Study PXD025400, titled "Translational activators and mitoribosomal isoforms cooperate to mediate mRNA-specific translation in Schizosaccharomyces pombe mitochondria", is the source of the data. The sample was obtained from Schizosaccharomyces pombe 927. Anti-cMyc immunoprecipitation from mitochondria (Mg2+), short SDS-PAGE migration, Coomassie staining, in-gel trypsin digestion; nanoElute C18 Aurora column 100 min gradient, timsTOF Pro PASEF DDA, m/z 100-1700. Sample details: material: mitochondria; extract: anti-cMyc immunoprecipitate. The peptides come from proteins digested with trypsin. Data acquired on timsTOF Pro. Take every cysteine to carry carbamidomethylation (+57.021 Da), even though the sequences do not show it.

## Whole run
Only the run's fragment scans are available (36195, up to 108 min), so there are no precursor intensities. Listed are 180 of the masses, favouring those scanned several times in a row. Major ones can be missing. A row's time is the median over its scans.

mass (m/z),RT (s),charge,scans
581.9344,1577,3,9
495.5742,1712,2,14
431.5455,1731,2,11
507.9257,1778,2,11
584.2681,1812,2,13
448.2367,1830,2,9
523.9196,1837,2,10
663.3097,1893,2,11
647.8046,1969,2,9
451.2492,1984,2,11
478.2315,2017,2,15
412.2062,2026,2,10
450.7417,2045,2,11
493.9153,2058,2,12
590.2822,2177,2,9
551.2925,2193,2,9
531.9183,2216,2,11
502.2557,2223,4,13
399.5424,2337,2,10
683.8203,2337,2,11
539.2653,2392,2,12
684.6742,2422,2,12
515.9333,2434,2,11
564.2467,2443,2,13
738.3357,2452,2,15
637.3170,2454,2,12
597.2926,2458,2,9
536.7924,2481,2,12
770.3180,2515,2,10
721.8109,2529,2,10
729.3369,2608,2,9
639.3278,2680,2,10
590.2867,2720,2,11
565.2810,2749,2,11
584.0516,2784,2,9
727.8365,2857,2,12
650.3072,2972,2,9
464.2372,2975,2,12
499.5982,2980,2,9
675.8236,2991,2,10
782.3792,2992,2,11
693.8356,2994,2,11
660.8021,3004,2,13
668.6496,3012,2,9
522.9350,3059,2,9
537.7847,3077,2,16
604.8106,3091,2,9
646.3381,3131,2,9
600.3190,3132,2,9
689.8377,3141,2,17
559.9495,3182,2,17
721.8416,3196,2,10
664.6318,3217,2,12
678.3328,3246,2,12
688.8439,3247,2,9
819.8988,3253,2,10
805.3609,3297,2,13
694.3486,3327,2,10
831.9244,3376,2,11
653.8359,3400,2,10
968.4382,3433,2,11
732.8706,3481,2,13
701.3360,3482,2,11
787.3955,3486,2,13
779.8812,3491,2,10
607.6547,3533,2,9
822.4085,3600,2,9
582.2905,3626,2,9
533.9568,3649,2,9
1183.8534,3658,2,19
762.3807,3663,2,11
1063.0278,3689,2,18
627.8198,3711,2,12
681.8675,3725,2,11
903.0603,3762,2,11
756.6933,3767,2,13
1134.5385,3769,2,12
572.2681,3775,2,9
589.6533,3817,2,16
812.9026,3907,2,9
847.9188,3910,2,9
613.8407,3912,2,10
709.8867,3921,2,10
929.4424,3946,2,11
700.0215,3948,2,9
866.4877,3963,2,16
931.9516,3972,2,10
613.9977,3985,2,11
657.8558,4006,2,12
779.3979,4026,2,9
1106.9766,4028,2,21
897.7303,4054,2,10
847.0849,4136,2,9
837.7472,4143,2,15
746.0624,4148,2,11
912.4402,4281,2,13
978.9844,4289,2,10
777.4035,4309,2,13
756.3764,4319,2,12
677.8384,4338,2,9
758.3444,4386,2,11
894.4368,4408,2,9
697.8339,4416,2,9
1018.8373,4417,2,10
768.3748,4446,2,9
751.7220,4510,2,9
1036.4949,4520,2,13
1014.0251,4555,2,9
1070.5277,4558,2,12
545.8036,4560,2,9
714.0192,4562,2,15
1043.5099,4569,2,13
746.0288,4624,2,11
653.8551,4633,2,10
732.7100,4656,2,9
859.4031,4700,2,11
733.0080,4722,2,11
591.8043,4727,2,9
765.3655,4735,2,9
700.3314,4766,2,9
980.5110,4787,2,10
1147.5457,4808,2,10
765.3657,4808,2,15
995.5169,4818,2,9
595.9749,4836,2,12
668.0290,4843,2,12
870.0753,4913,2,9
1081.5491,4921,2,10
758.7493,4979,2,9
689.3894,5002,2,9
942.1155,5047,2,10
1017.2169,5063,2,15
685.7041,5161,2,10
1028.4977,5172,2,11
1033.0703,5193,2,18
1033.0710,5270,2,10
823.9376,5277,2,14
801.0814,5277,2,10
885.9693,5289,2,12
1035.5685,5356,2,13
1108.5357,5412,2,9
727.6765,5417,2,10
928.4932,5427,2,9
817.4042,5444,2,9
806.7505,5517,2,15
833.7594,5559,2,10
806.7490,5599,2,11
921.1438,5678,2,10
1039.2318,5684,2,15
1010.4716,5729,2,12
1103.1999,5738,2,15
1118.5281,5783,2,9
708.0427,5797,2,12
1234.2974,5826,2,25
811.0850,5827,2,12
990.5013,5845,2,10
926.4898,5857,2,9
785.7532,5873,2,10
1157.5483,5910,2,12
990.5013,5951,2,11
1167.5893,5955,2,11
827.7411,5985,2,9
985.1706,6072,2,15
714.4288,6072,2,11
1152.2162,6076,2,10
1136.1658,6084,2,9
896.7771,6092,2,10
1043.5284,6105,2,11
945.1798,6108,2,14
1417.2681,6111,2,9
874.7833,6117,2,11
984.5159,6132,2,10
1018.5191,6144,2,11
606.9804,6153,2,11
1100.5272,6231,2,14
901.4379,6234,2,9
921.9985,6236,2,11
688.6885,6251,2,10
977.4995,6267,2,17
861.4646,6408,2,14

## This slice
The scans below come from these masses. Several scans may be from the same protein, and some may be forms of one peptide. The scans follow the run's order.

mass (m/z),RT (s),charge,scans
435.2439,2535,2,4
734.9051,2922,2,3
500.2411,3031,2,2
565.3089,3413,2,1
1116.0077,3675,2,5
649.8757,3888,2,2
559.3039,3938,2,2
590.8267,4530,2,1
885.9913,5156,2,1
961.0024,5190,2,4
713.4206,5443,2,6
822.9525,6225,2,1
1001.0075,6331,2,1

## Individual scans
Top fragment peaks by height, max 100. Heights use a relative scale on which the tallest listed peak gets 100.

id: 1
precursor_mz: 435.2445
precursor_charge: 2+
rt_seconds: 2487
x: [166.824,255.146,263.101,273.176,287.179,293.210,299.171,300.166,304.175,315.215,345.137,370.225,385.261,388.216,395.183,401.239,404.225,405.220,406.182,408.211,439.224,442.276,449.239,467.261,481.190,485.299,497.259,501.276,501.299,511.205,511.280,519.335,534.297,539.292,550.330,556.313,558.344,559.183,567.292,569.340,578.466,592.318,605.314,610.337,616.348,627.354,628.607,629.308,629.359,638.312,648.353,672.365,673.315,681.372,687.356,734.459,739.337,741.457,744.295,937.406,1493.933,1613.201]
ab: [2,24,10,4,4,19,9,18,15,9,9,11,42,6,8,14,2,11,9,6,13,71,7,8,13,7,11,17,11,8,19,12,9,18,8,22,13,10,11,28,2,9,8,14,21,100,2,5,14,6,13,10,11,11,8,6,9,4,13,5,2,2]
Best candidate: EIANGIPR
How sure: confident
Other contenders: none
From: Translocation protein sec63 (sec63, Q9HGN7)
Ion assignments: y6 = 627.354 | y4 = 442.276 | y3 = 385.261 | y2-NH3 = 255.146 | y5 = 556.313 | y5-NH3 = 539.292 | y6-NH3 = 610.337 | internal-IAN = 299.171

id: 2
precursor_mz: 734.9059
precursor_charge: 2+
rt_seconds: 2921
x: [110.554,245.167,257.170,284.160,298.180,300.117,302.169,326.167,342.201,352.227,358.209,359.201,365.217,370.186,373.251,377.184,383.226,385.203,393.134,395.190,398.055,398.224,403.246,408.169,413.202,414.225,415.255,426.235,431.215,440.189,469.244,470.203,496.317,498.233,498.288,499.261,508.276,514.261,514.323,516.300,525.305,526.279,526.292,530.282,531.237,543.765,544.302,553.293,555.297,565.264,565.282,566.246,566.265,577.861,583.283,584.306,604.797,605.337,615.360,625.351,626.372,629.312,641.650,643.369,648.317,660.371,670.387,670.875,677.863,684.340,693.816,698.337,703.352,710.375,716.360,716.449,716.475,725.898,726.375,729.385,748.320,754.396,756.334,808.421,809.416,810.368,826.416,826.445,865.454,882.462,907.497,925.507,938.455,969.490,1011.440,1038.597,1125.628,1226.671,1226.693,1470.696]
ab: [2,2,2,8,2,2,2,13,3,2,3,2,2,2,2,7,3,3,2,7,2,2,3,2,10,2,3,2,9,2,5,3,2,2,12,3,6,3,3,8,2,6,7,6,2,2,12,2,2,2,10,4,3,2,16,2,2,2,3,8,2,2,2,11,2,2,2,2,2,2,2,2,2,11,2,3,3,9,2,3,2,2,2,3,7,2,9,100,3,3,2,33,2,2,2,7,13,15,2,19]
Best candidate: ELTSLVPNEKNPK
How sure: confident
Other contenders: none
From: Translocation protein sec63 (sec63, Q9HGN7)
Ion assignments: y7 = 826.445 | y8 = 925.507 | internal-PNEKN = 583.283 | y11 = 1226.671 | b3-H2O = 326.167 | y10 = 1125.628 | b5 = 544.302 | b6 = 643.369 | b4-H2O = 413.202 | precursor-H2O++ = 725.898 | b4 = 431.215 | b6-H2O = 625.351 | b5-H2O = 526.292 | y7-NH3 = 809.416 | y9 = 1038.597 | internal-PNEK = 469.244 | y3 = 358.209 | y6 = 729.385 | internal-LTSL = 415.255 | y11-NH3++ = 605.337 | y12++ = 670.387 | y8-H2O = 907.497

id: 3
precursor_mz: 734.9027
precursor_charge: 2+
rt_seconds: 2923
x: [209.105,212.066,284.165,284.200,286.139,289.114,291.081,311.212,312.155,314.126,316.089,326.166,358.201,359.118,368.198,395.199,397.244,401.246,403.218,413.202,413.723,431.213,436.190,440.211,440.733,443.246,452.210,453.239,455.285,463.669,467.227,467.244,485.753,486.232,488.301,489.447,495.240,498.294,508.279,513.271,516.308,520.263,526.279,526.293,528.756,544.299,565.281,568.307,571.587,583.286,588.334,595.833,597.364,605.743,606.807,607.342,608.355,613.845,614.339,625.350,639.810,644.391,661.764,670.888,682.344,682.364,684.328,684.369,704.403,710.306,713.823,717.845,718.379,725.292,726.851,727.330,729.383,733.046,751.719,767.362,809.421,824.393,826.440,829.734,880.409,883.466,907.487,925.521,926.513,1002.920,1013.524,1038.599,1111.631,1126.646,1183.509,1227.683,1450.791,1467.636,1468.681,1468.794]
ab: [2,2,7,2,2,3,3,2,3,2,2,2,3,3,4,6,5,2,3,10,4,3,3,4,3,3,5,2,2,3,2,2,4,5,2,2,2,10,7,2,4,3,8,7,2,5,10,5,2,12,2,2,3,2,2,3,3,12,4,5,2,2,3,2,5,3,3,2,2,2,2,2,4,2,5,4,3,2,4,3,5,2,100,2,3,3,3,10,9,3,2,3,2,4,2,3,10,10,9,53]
Same precursor as scan 2 and at about the same time. The peaks in common include scan 2's b4, b5, y6, y7, y8 and y9.
Best candidate: ELTSLVPNEKNPK
How sure: probable
Other contenders: none
From: Translocation protein sec63 (sec63, Q9HGN7)
Ion assignments: y7 = 826.440 | precursor = 1468.794 | internal-PNEKN = 583.286 | y11++ = 613.845 | b4-H2O = 413.202 | y8 = 925.521 | b5-H2O = 526.293 | y7-NH3 = 809.421 | b5 = 544.299 | b6-H2O = 625.350 | internal-SLVP = 397.244 | internal-NEKN = 486.232 | y7++ = 413.723 | internal-VPNE = 440.211 | y6 = 729.383 | y9 = 1038.599 | a4 = 403.218 | y8-H2O = 907.487 | b4 = 431.213 | b3-H2O = 326.166

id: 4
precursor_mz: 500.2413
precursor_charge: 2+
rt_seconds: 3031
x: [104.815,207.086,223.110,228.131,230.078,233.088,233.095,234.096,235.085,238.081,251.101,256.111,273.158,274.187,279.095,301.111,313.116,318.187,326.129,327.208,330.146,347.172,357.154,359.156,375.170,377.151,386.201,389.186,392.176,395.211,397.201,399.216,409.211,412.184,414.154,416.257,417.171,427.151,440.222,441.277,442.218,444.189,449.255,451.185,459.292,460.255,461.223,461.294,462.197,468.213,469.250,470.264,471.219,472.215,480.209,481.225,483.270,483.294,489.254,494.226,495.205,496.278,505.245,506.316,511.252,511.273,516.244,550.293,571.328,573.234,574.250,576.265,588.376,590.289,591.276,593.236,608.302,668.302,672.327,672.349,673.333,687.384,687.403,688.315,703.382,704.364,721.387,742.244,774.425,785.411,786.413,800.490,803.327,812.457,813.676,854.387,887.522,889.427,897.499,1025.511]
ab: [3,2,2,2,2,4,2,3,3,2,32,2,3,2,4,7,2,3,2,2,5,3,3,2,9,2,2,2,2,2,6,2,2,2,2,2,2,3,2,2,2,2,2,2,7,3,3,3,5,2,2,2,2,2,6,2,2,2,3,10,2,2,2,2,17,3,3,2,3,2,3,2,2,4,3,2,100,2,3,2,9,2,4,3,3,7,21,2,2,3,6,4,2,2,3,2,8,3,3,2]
Best candidate: DYLPNYSK
How sure: confident
Other contenders: none
From: Translocation protein sec63 (sec63, Q9HGN7)
Ion assignments: y5 = 608.302 | a2 = 251.101 | y6 = 721.387 | y4 = 511.252 | y4-NH3 = 494.226 | y6-NH3 = 704.364 | y3 = 397.201 | internal-PNYS = 462.197 | b2 = 279.095 | y5-H2O = 590.289 | y5-NH3 = 591.276 | y6-H2O = 703.382 | b3 = 392.176 | b4-H2O = 471.219

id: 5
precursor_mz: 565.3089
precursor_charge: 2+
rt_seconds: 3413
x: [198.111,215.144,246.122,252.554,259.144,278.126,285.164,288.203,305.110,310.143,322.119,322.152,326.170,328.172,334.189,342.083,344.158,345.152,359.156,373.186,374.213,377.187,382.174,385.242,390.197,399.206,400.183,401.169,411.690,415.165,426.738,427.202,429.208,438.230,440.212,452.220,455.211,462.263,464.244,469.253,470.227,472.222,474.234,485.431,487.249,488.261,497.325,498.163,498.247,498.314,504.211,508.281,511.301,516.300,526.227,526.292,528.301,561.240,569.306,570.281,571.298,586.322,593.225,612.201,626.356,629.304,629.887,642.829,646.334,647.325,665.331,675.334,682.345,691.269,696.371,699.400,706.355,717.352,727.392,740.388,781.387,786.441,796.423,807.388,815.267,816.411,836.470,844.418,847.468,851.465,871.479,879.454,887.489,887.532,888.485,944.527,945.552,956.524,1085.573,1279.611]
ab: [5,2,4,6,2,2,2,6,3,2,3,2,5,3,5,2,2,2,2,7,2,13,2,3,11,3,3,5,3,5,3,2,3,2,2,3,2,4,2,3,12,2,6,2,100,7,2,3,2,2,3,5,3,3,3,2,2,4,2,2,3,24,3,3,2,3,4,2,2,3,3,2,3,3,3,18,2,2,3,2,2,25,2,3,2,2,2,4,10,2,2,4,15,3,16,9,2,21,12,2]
Compared with scan 3, the neutral mass is about 339.19 Da lighter. Shifted by that mass: that scan's y6 to 390.197 (y3 here), y7 to 487.249 (y4 here), y8 to 586.322 (y5 here), y9 to 699.400 (y6 here).
Best candidate: ELTSLVPNEK
How sure: confident
Other contenders: none
From: Translocation protein sec63 (sec63, Q9HGN7)
Ion assignments: y4 = 487.249 | y7 = 786.441 | y5 = 586.322 | y6 = 699.400 | y8 isotope = 888.485 | y8 = 887.489 | y4-NH3 = 470.227 | y3 = 390.197 | b3-H2O = 326.170 | b5-H2O = 526.292 | internal-VPNE = 440.212

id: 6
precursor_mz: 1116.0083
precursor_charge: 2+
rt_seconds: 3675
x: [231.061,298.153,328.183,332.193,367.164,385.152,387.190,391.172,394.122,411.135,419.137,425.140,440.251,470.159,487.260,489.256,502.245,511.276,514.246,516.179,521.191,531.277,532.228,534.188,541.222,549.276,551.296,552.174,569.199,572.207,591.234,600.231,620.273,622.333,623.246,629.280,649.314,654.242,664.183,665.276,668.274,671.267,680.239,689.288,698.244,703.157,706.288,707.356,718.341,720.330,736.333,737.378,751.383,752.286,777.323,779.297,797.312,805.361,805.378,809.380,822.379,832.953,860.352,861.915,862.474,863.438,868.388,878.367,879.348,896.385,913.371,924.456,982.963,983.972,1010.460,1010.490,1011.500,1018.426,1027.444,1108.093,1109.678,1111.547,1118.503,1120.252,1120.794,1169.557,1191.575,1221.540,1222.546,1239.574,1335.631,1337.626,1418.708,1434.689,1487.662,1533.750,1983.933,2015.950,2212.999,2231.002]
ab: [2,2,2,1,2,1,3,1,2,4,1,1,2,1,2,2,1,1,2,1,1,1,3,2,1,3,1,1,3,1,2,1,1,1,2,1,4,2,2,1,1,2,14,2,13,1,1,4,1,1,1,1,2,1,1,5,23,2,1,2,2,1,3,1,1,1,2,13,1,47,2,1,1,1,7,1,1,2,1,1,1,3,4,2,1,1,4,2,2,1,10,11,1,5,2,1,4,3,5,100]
Best candidate: CSYGTEVVPEVSTDGTETATK
How sure: probable
Other contenders: none
From: Translocation protein sec63 (sec63, Q9HGN7)
Ion assignments: precursor = 2231.002 | b8 = 896.385 | b7 = 797.312 | b6-H2O = 680.239 | b6 = 698.244 | b8-H2O = 878.367 | y13 = 1335.631 | y10 = 1010.460 | b7-H2O = 779.297 | y14 = 1434.689 | b3 = 411.135 | y7 = 707.356 | y19 = 1983.933 | b5 = 569.199 | y8 = 822.379 | internal-PEVST = 514.246 | a8 = 868.388 | y8-NH3 = 805.361 | internal-EVV = 328.183 | b11 isotope = 1222.546 | b11 = 1221.540 | y15 = 1533.750 | internal-PEVSTD = 629.280 | y5-H2O = 531.277

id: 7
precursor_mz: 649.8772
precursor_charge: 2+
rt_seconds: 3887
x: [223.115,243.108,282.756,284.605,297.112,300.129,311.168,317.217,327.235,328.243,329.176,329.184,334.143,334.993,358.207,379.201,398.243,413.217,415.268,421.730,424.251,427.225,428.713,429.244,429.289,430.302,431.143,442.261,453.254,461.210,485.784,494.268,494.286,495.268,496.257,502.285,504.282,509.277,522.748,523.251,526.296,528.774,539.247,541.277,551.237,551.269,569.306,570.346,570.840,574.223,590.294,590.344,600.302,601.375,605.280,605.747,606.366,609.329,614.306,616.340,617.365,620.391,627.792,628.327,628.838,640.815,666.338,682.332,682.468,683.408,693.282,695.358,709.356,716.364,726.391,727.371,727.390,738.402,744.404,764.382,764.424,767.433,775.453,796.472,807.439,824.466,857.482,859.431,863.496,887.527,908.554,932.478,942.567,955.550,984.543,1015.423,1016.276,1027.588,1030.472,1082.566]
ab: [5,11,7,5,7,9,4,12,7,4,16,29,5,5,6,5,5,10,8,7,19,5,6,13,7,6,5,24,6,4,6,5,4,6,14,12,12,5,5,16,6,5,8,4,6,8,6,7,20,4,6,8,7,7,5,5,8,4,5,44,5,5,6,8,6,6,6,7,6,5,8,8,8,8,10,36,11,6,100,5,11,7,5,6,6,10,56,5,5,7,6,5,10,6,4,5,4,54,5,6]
Best candidate: SAIGLIQNANIGK
How sure: confident
Other contenders: none
From: Putative cargo-transport protein ypp1 (ypp1, O94441)
Ion assignments: y7 = 744.404 | y8 = 857.482 | y10 = 1027.588 | y6 = 616.340 | y7-NH3 = 727.371 | b4 = 329.184 | b5 = 442.261 | y11++ = 570.840 | b5-H2O = 424.251 | y8++ = 429.244 | y3 = 317.217 | internal-QN = 243.108 | internal-NAN = 300.129 | y12++ = 606.366 | y9++ = 485.784 | b7 = 683.408 | b4-H2O = 311.168

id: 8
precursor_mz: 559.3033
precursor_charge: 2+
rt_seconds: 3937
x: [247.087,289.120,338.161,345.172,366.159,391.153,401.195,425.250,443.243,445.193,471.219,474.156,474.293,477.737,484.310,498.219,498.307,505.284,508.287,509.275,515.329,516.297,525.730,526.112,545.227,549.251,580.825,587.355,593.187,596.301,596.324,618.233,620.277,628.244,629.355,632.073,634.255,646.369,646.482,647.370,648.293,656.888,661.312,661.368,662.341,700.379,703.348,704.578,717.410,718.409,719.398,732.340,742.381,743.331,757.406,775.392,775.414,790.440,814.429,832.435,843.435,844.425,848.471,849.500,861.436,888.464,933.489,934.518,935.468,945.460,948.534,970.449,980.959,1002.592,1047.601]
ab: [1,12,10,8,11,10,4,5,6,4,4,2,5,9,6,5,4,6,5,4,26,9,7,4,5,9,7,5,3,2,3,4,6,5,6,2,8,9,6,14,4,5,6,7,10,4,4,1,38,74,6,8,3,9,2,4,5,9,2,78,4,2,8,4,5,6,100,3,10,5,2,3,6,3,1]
Best candidate: AITDAMQIVR
How sure: confident
Other contenders: none
From: Putative cargo-transport protein ypp1 (ypp1, O94441)
Ion assignments: y8 = 933.489 | y7 = 832.435 | y6 = 717.410 | y4 = 515.329 | y5 = 646.369 | y5-NH3 = 629.355 | y4-NH3 = 498.307 | y6-NH3 = 700.379 | b4 = 401.195 | y7-H2O = 814.429 | b8 = 844.425

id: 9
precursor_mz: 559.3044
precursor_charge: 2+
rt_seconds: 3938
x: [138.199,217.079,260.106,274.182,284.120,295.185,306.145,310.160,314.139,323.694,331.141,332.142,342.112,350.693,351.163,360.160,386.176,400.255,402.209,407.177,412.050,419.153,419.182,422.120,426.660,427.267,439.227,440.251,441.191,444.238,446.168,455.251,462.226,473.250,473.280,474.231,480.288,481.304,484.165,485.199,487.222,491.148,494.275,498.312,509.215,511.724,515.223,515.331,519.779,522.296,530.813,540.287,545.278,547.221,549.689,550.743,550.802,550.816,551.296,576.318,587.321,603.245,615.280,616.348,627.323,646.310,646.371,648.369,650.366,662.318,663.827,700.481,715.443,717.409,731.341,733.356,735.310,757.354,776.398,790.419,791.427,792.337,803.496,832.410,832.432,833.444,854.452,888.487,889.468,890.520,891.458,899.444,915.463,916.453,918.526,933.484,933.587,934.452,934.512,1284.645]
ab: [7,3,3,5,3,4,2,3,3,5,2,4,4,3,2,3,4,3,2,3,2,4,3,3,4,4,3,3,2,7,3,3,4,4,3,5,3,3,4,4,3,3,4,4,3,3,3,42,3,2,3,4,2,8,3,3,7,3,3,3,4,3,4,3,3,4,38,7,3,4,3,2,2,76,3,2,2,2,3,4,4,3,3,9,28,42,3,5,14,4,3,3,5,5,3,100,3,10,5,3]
The same precursor as scan 8 and at about the same time. The peaks in common include that scan's y4, y5, y6, y7 and y8.
Best candidate: AITDAMQIVR
How sure: confident
Other contenders: none
From: Putative cargo-transport protein ypp1 (ypp1, O94441)
Ion assignments: y8 = 933.484 | y6 = 717.409 | y4 = 515.331 | y5 = 646.371 | y7 = 832.432 | y8-NH3 = 916.453 | b7 = 731.341 | internal-MQ = 260.106 | y6-NH3++ = 350.693 | internal-DAMQ = 446.168

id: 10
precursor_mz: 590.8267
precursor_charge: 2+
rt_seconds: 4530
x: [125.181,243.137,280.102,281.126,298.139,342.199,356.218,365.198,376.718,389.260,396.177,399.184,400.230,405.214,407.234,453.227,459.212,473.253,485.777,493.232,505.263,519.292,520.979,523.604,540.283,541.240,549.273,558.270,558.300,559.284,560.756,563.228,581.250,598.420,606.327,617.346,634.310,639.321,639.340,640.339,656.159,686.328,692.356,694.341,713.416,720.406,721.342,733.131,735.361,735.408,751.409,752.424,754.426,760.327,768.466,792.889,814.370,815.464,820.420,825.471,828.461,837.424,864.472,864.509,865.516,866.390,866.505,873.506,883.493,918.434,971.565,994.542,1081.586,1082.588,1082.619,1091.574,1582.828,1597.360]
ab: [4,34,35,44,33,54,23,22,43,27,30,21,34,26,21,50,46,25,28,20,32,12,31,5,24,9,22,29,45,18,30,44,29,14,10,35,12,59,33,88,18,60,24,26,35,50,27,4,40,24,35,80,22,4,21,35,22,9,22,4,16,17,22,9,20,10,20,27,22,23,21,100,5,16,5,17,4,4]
Best candidate: VSEILDYITK
How sure: confident
Other contenders: none
From: Putative cargo-transport protein ypp1 (ypp1, O94441)
Ion assignments: y8 = 994.542 | y6 = 752.424 | y6++ = 376.718 | b3-H2O = 298.139 | y5 = 639.340 | y6-NH3 = 735.408 | b7 = 820.420 | y7 = 865.516 | y9 = 1081.586

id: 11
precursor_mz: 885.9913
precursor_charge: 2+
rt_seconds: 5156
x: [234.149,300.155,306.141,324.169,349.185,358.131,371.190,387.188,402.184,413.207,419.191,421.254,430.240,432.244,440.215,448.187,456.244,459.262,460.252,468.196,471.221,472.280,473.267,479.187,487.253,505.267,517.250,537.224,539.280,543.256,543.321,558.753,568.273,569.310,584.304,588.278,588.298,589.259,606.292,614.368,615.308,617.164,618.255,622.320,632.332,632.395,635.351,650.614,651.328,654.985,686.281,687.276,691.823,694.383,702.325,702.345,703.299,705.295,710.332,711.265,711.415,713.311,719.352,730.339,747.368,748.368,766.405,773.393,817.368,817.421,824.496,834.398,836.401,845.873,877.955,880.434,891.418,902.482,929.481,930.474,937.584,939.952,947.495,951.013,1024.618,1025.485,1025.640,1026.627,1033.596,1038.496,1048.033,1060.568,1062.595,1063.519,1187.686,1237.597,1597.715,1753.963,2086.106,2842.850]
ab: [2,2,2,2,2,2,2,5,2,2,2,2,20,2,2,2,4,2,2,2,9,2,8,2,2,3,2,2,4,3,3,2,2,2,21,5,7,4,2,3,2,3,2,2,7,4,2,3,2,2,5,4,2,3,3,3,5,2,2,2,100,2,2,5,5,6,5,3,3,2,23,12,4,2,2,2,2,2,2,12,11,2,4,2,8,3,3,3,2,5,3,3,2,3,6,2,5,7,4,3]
Best candidate: LIDNQYSLIPALPSAR
How sure: confident
Other contenders: none
From: Putative cargo-transport protein ypp1 (ypp1, O94441)
Ion assignments: y7 = 711.415 | y8 = 824.496 | b5 = 584.304 | y4 = 430.240 | b7 = 834.398 | y9 = 937.584 | internal-IDNQ = 471.221 | y10 = 1024.618 | y11 = 1187.686 | b6 = 747.368 | b6-NH3 = 730.339 | b4 = 456.244 | b8 = 947.495 | y7-NH3 = 694.383 | y5 = 543.321 | y6 = 614.368 | b7-NH3 = 817.368 | b9 = 1060.568 | b8-H2O = 929.481
Probably mixed in: EVASFAQFGSDLDAGTR (2+, m/z 885.92): b3 = 300.155 | b4 = 387.188 | y6 = 632.332 | y9 = 891.418

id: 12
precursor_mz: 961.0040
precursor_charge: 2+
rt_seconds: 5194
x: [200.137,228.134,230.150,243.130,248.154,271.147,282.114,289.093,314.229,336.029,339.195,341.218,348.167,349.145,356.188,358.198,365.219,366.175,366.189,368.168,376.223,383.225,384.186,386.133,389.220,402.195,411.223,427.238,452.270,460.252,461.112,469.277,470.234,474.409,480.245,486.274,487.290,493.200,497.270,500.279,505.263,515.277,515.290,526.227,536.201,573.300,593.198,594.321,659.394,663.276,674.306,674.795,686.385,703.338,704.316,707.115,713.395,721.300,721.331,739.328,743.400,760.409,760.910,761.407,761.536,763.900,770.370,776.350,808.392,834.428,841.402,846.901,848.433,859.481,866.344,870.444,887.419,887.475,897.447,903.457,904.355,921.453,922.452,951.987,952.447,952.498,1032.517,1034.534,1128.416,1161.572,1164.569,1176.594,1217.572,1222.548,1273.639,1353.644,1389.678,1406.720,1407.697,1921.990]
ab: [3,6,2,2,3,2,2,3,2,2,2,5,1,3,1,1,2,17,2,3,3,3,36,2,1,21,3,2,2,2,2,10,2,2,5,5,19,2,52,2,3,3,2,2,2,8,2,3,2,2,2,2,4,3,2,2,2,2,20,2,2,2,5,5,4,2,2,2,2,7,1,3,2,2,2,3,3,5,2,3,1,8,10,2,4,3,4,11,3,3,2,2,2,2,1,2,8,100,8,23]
Best candidate: NISSIPQFLSLSEEQTK
How sure: confident
Other contenders: none
From: Translocation protein sec63 (sec63, Q9HGN7)
Ion assignments: y12 = 1406.720 | b5-H2O = 497.270 | b4-H2O = 384.186 | b4 = 402.195 | y6 = 721.331 | a5 = 487.290 | y9 = 1034.534 | y12-NH3 = 1389.678 | internal-PQFLS = 573.300 | y8 = 921.453 | y7 = 834.428 | b2 = 228.134 | internal-IPQF = 486.274 | b8 = 887.475 | internal-PQFLSL = 686.385 | y3 = 376.223 | b5 = 515.277 | y4 = 505.263 | b8-NH3 = 870.444 | y8-H2O = 903.457 | y6-H2O = 703.338 | precursor-NH3++ = 952.498 | a2 = 200.137 | b6-H2O = 594.321 | y2-H2O = 230.150 | y6-NH3 = 704.316 | y10-NH3 = 1164.569 | y13++ = 760.409 | precursor-H2O++ = 951.987 | internal-QFL = 389.220

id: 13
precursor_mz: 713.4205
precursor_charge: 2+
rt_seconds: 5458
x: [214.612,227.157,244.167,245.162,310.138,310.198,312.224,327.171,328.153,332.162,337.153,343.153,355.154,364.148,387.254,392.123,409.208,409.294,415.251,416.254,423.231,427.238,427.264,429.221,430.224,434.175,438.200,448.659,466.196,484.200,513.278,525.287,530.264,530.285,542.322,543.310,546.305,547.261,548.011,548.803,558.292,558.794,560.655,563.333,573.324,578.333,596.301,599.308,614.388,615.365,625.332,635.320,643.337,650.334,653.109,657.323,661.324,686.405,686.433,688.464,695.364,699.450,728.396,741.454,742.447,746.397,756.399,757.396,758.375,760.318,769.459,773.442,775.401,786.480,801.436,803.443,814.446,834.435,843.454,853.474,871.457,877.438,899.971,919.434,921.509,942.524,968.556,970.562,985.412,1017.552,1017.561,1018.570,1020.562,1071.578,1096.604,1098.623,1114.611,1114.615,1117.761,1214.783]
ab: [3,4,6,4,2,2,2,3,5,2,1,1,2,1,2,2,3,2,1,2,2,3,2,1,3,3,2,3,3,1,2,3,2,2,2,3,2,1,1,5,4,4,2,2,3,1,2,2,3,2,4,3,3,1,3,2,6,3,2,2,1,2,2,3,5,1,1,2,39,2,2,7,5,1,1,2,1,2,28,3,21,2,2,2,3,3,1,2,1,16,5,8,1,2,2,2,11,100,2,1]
Best candidate: VIVPPFSITDIPK
How sure: confident
Other contenders: none
From: Translocation protein sec63 (sec63, Q9HGN7)
Ion assignments: y10 = 1114.615 | y7 = 773.442 | y2 = 244.167 | y10-H2O++ = 548.803 | y9 = 1017.561 | y5 = 573.324 | y6 = 686.405 | b3 = 312.224 | y10-H2O = 1096.604 | internal-PFS = 332.162 | y7-NH3 = 756.399

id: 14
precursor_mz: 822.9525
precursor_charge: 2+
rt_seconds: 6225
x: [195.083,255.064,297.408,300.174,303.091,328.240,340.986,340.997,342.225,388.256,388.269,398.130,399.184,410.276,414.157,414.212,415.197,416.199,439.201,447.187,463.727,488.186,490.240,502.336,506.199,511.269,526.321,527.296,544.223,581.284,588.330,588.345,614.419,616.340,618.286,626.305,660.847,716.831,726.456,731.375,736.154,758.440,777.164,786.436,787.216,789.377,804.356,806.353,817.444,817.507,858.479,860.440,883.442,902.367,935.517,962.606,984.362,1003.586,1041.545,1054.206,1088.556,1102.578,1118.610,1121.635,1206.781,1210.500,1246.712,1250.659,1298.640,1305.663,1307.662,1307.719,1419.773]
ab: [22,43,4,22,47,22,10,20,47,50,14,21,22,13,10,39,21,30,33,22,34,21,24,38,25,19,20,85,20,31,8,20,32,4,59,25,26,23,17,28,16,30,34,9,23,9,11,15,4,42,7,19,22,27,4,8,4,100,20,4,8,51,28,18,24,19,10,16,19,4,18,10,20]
Best candidate: LNIWDPYEILGIAK
How sure: probable
Other contenders: none
From: Translocation protein sec63 (sec63, Q9HGN7)
Ion assignments: y9 = 1003.586 | b4 = 527.296 | y4 = 388.256 | y6 = 614.419 | y10 = 1118.610

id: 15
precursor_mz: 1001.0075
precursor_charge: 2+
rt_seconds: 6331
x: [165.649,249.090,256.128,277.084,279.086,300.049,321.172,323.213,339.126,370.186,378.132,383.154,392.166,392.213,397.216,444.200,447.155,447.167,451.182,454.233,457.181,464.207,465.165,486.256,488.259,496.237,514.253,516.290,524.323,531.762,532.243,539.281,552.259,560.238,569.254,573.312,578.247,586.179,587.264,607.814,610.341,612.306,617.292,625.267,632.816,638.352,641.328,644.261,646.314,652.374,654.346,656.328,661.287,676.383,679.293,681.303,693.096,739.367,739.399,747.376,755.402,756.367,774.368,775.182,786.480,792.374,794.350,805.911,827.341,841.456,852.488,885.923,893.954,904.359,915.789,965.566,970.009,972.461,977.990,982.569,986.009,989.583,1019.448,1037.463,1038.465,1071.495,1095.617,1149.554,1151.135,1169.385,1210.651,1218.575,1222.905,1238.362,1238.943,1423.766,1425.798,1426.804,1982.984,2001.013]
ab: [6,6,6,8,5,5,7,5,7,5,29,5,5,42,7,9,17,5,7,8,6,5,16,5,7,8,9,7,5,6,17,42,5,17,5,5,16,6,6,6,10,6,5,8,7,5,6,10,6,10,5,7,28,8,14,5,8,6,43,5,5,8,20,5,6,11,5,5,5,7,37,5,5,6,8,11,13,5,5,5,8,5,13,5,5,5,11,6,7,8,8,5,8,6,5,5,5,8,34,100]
Best candidate: M[+15.9949]ETSLTLDELLSLFASSK
How sure: confident
Other contenders: none
From: Translocation protein sec63 (sec63, Q9HGN7)
Ion assignments: precursor = 2001.013 | y7 = 739.399 | y5 = 539.281 | y4 = 392.213 | y8 = 852.488 | b3 = 378.132 | b6-H2O = 661.287 | b7-H2O = 774.368 | b5-H2O = 560.238 | b4-H2O = 447.155 | b5 = 578.247 | b4 = 465.165 | b6 = 679.293 | b7 = 792.374 | y9 = 965.566 | b5-CH4SO = 514.253 | b2 = 277.084 | y3 = 321.172 | a2 = 249.090 | y13 = 1423.766

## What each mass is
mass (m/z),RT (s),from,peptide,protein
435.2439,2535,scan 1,EIANGIPR,sec63
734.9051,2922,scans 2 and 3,ELTSLVPNEKNPK,sec63
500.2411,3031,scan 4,DYLPNYSK,sec63
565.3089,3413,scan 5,ELTSLVPNEK,sec63
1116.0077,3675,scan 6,CSYGTEVVPEVSTDGTETATK,sec63
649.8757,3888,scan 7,SAIGLIQNANIGK,ypp1
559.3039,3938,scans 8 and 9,AITDAMQIVR,ypp1
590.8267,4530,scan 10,VSEILDYITK,ypp1
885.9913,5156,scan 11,LIDNQYSLIPALPSAR,ypp1
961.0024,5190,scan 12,NISSIPQFLSLSEEQTK,sec63
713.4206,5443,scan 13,VIVPPFSITDIPK,sec63
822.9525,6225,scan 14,LNIWDPYEILGIAK,sec63
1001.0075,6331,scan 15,M[+15.9949]ETSLTLDELLSLFASSK,sec63

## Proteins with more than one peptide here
- Scans 1, 2, 3, 4, 5, 6, 12, 13, 14 and 15: 9 peptides of Translocation protein sec63 (sec63, Q9HGN7). These scans cover residues 94-107, 238-268, 356-380, 388-395, 425-445 and 496-508 of its 611 residues.
- Scans 7, 8, 9, 10 and 11: 4 peptides of Putative cargo-transport protein ypp1 (ypp1, O94441). These scans cover residues 71-86, 174-186, 425-434 and 509-518 of its 862 residues.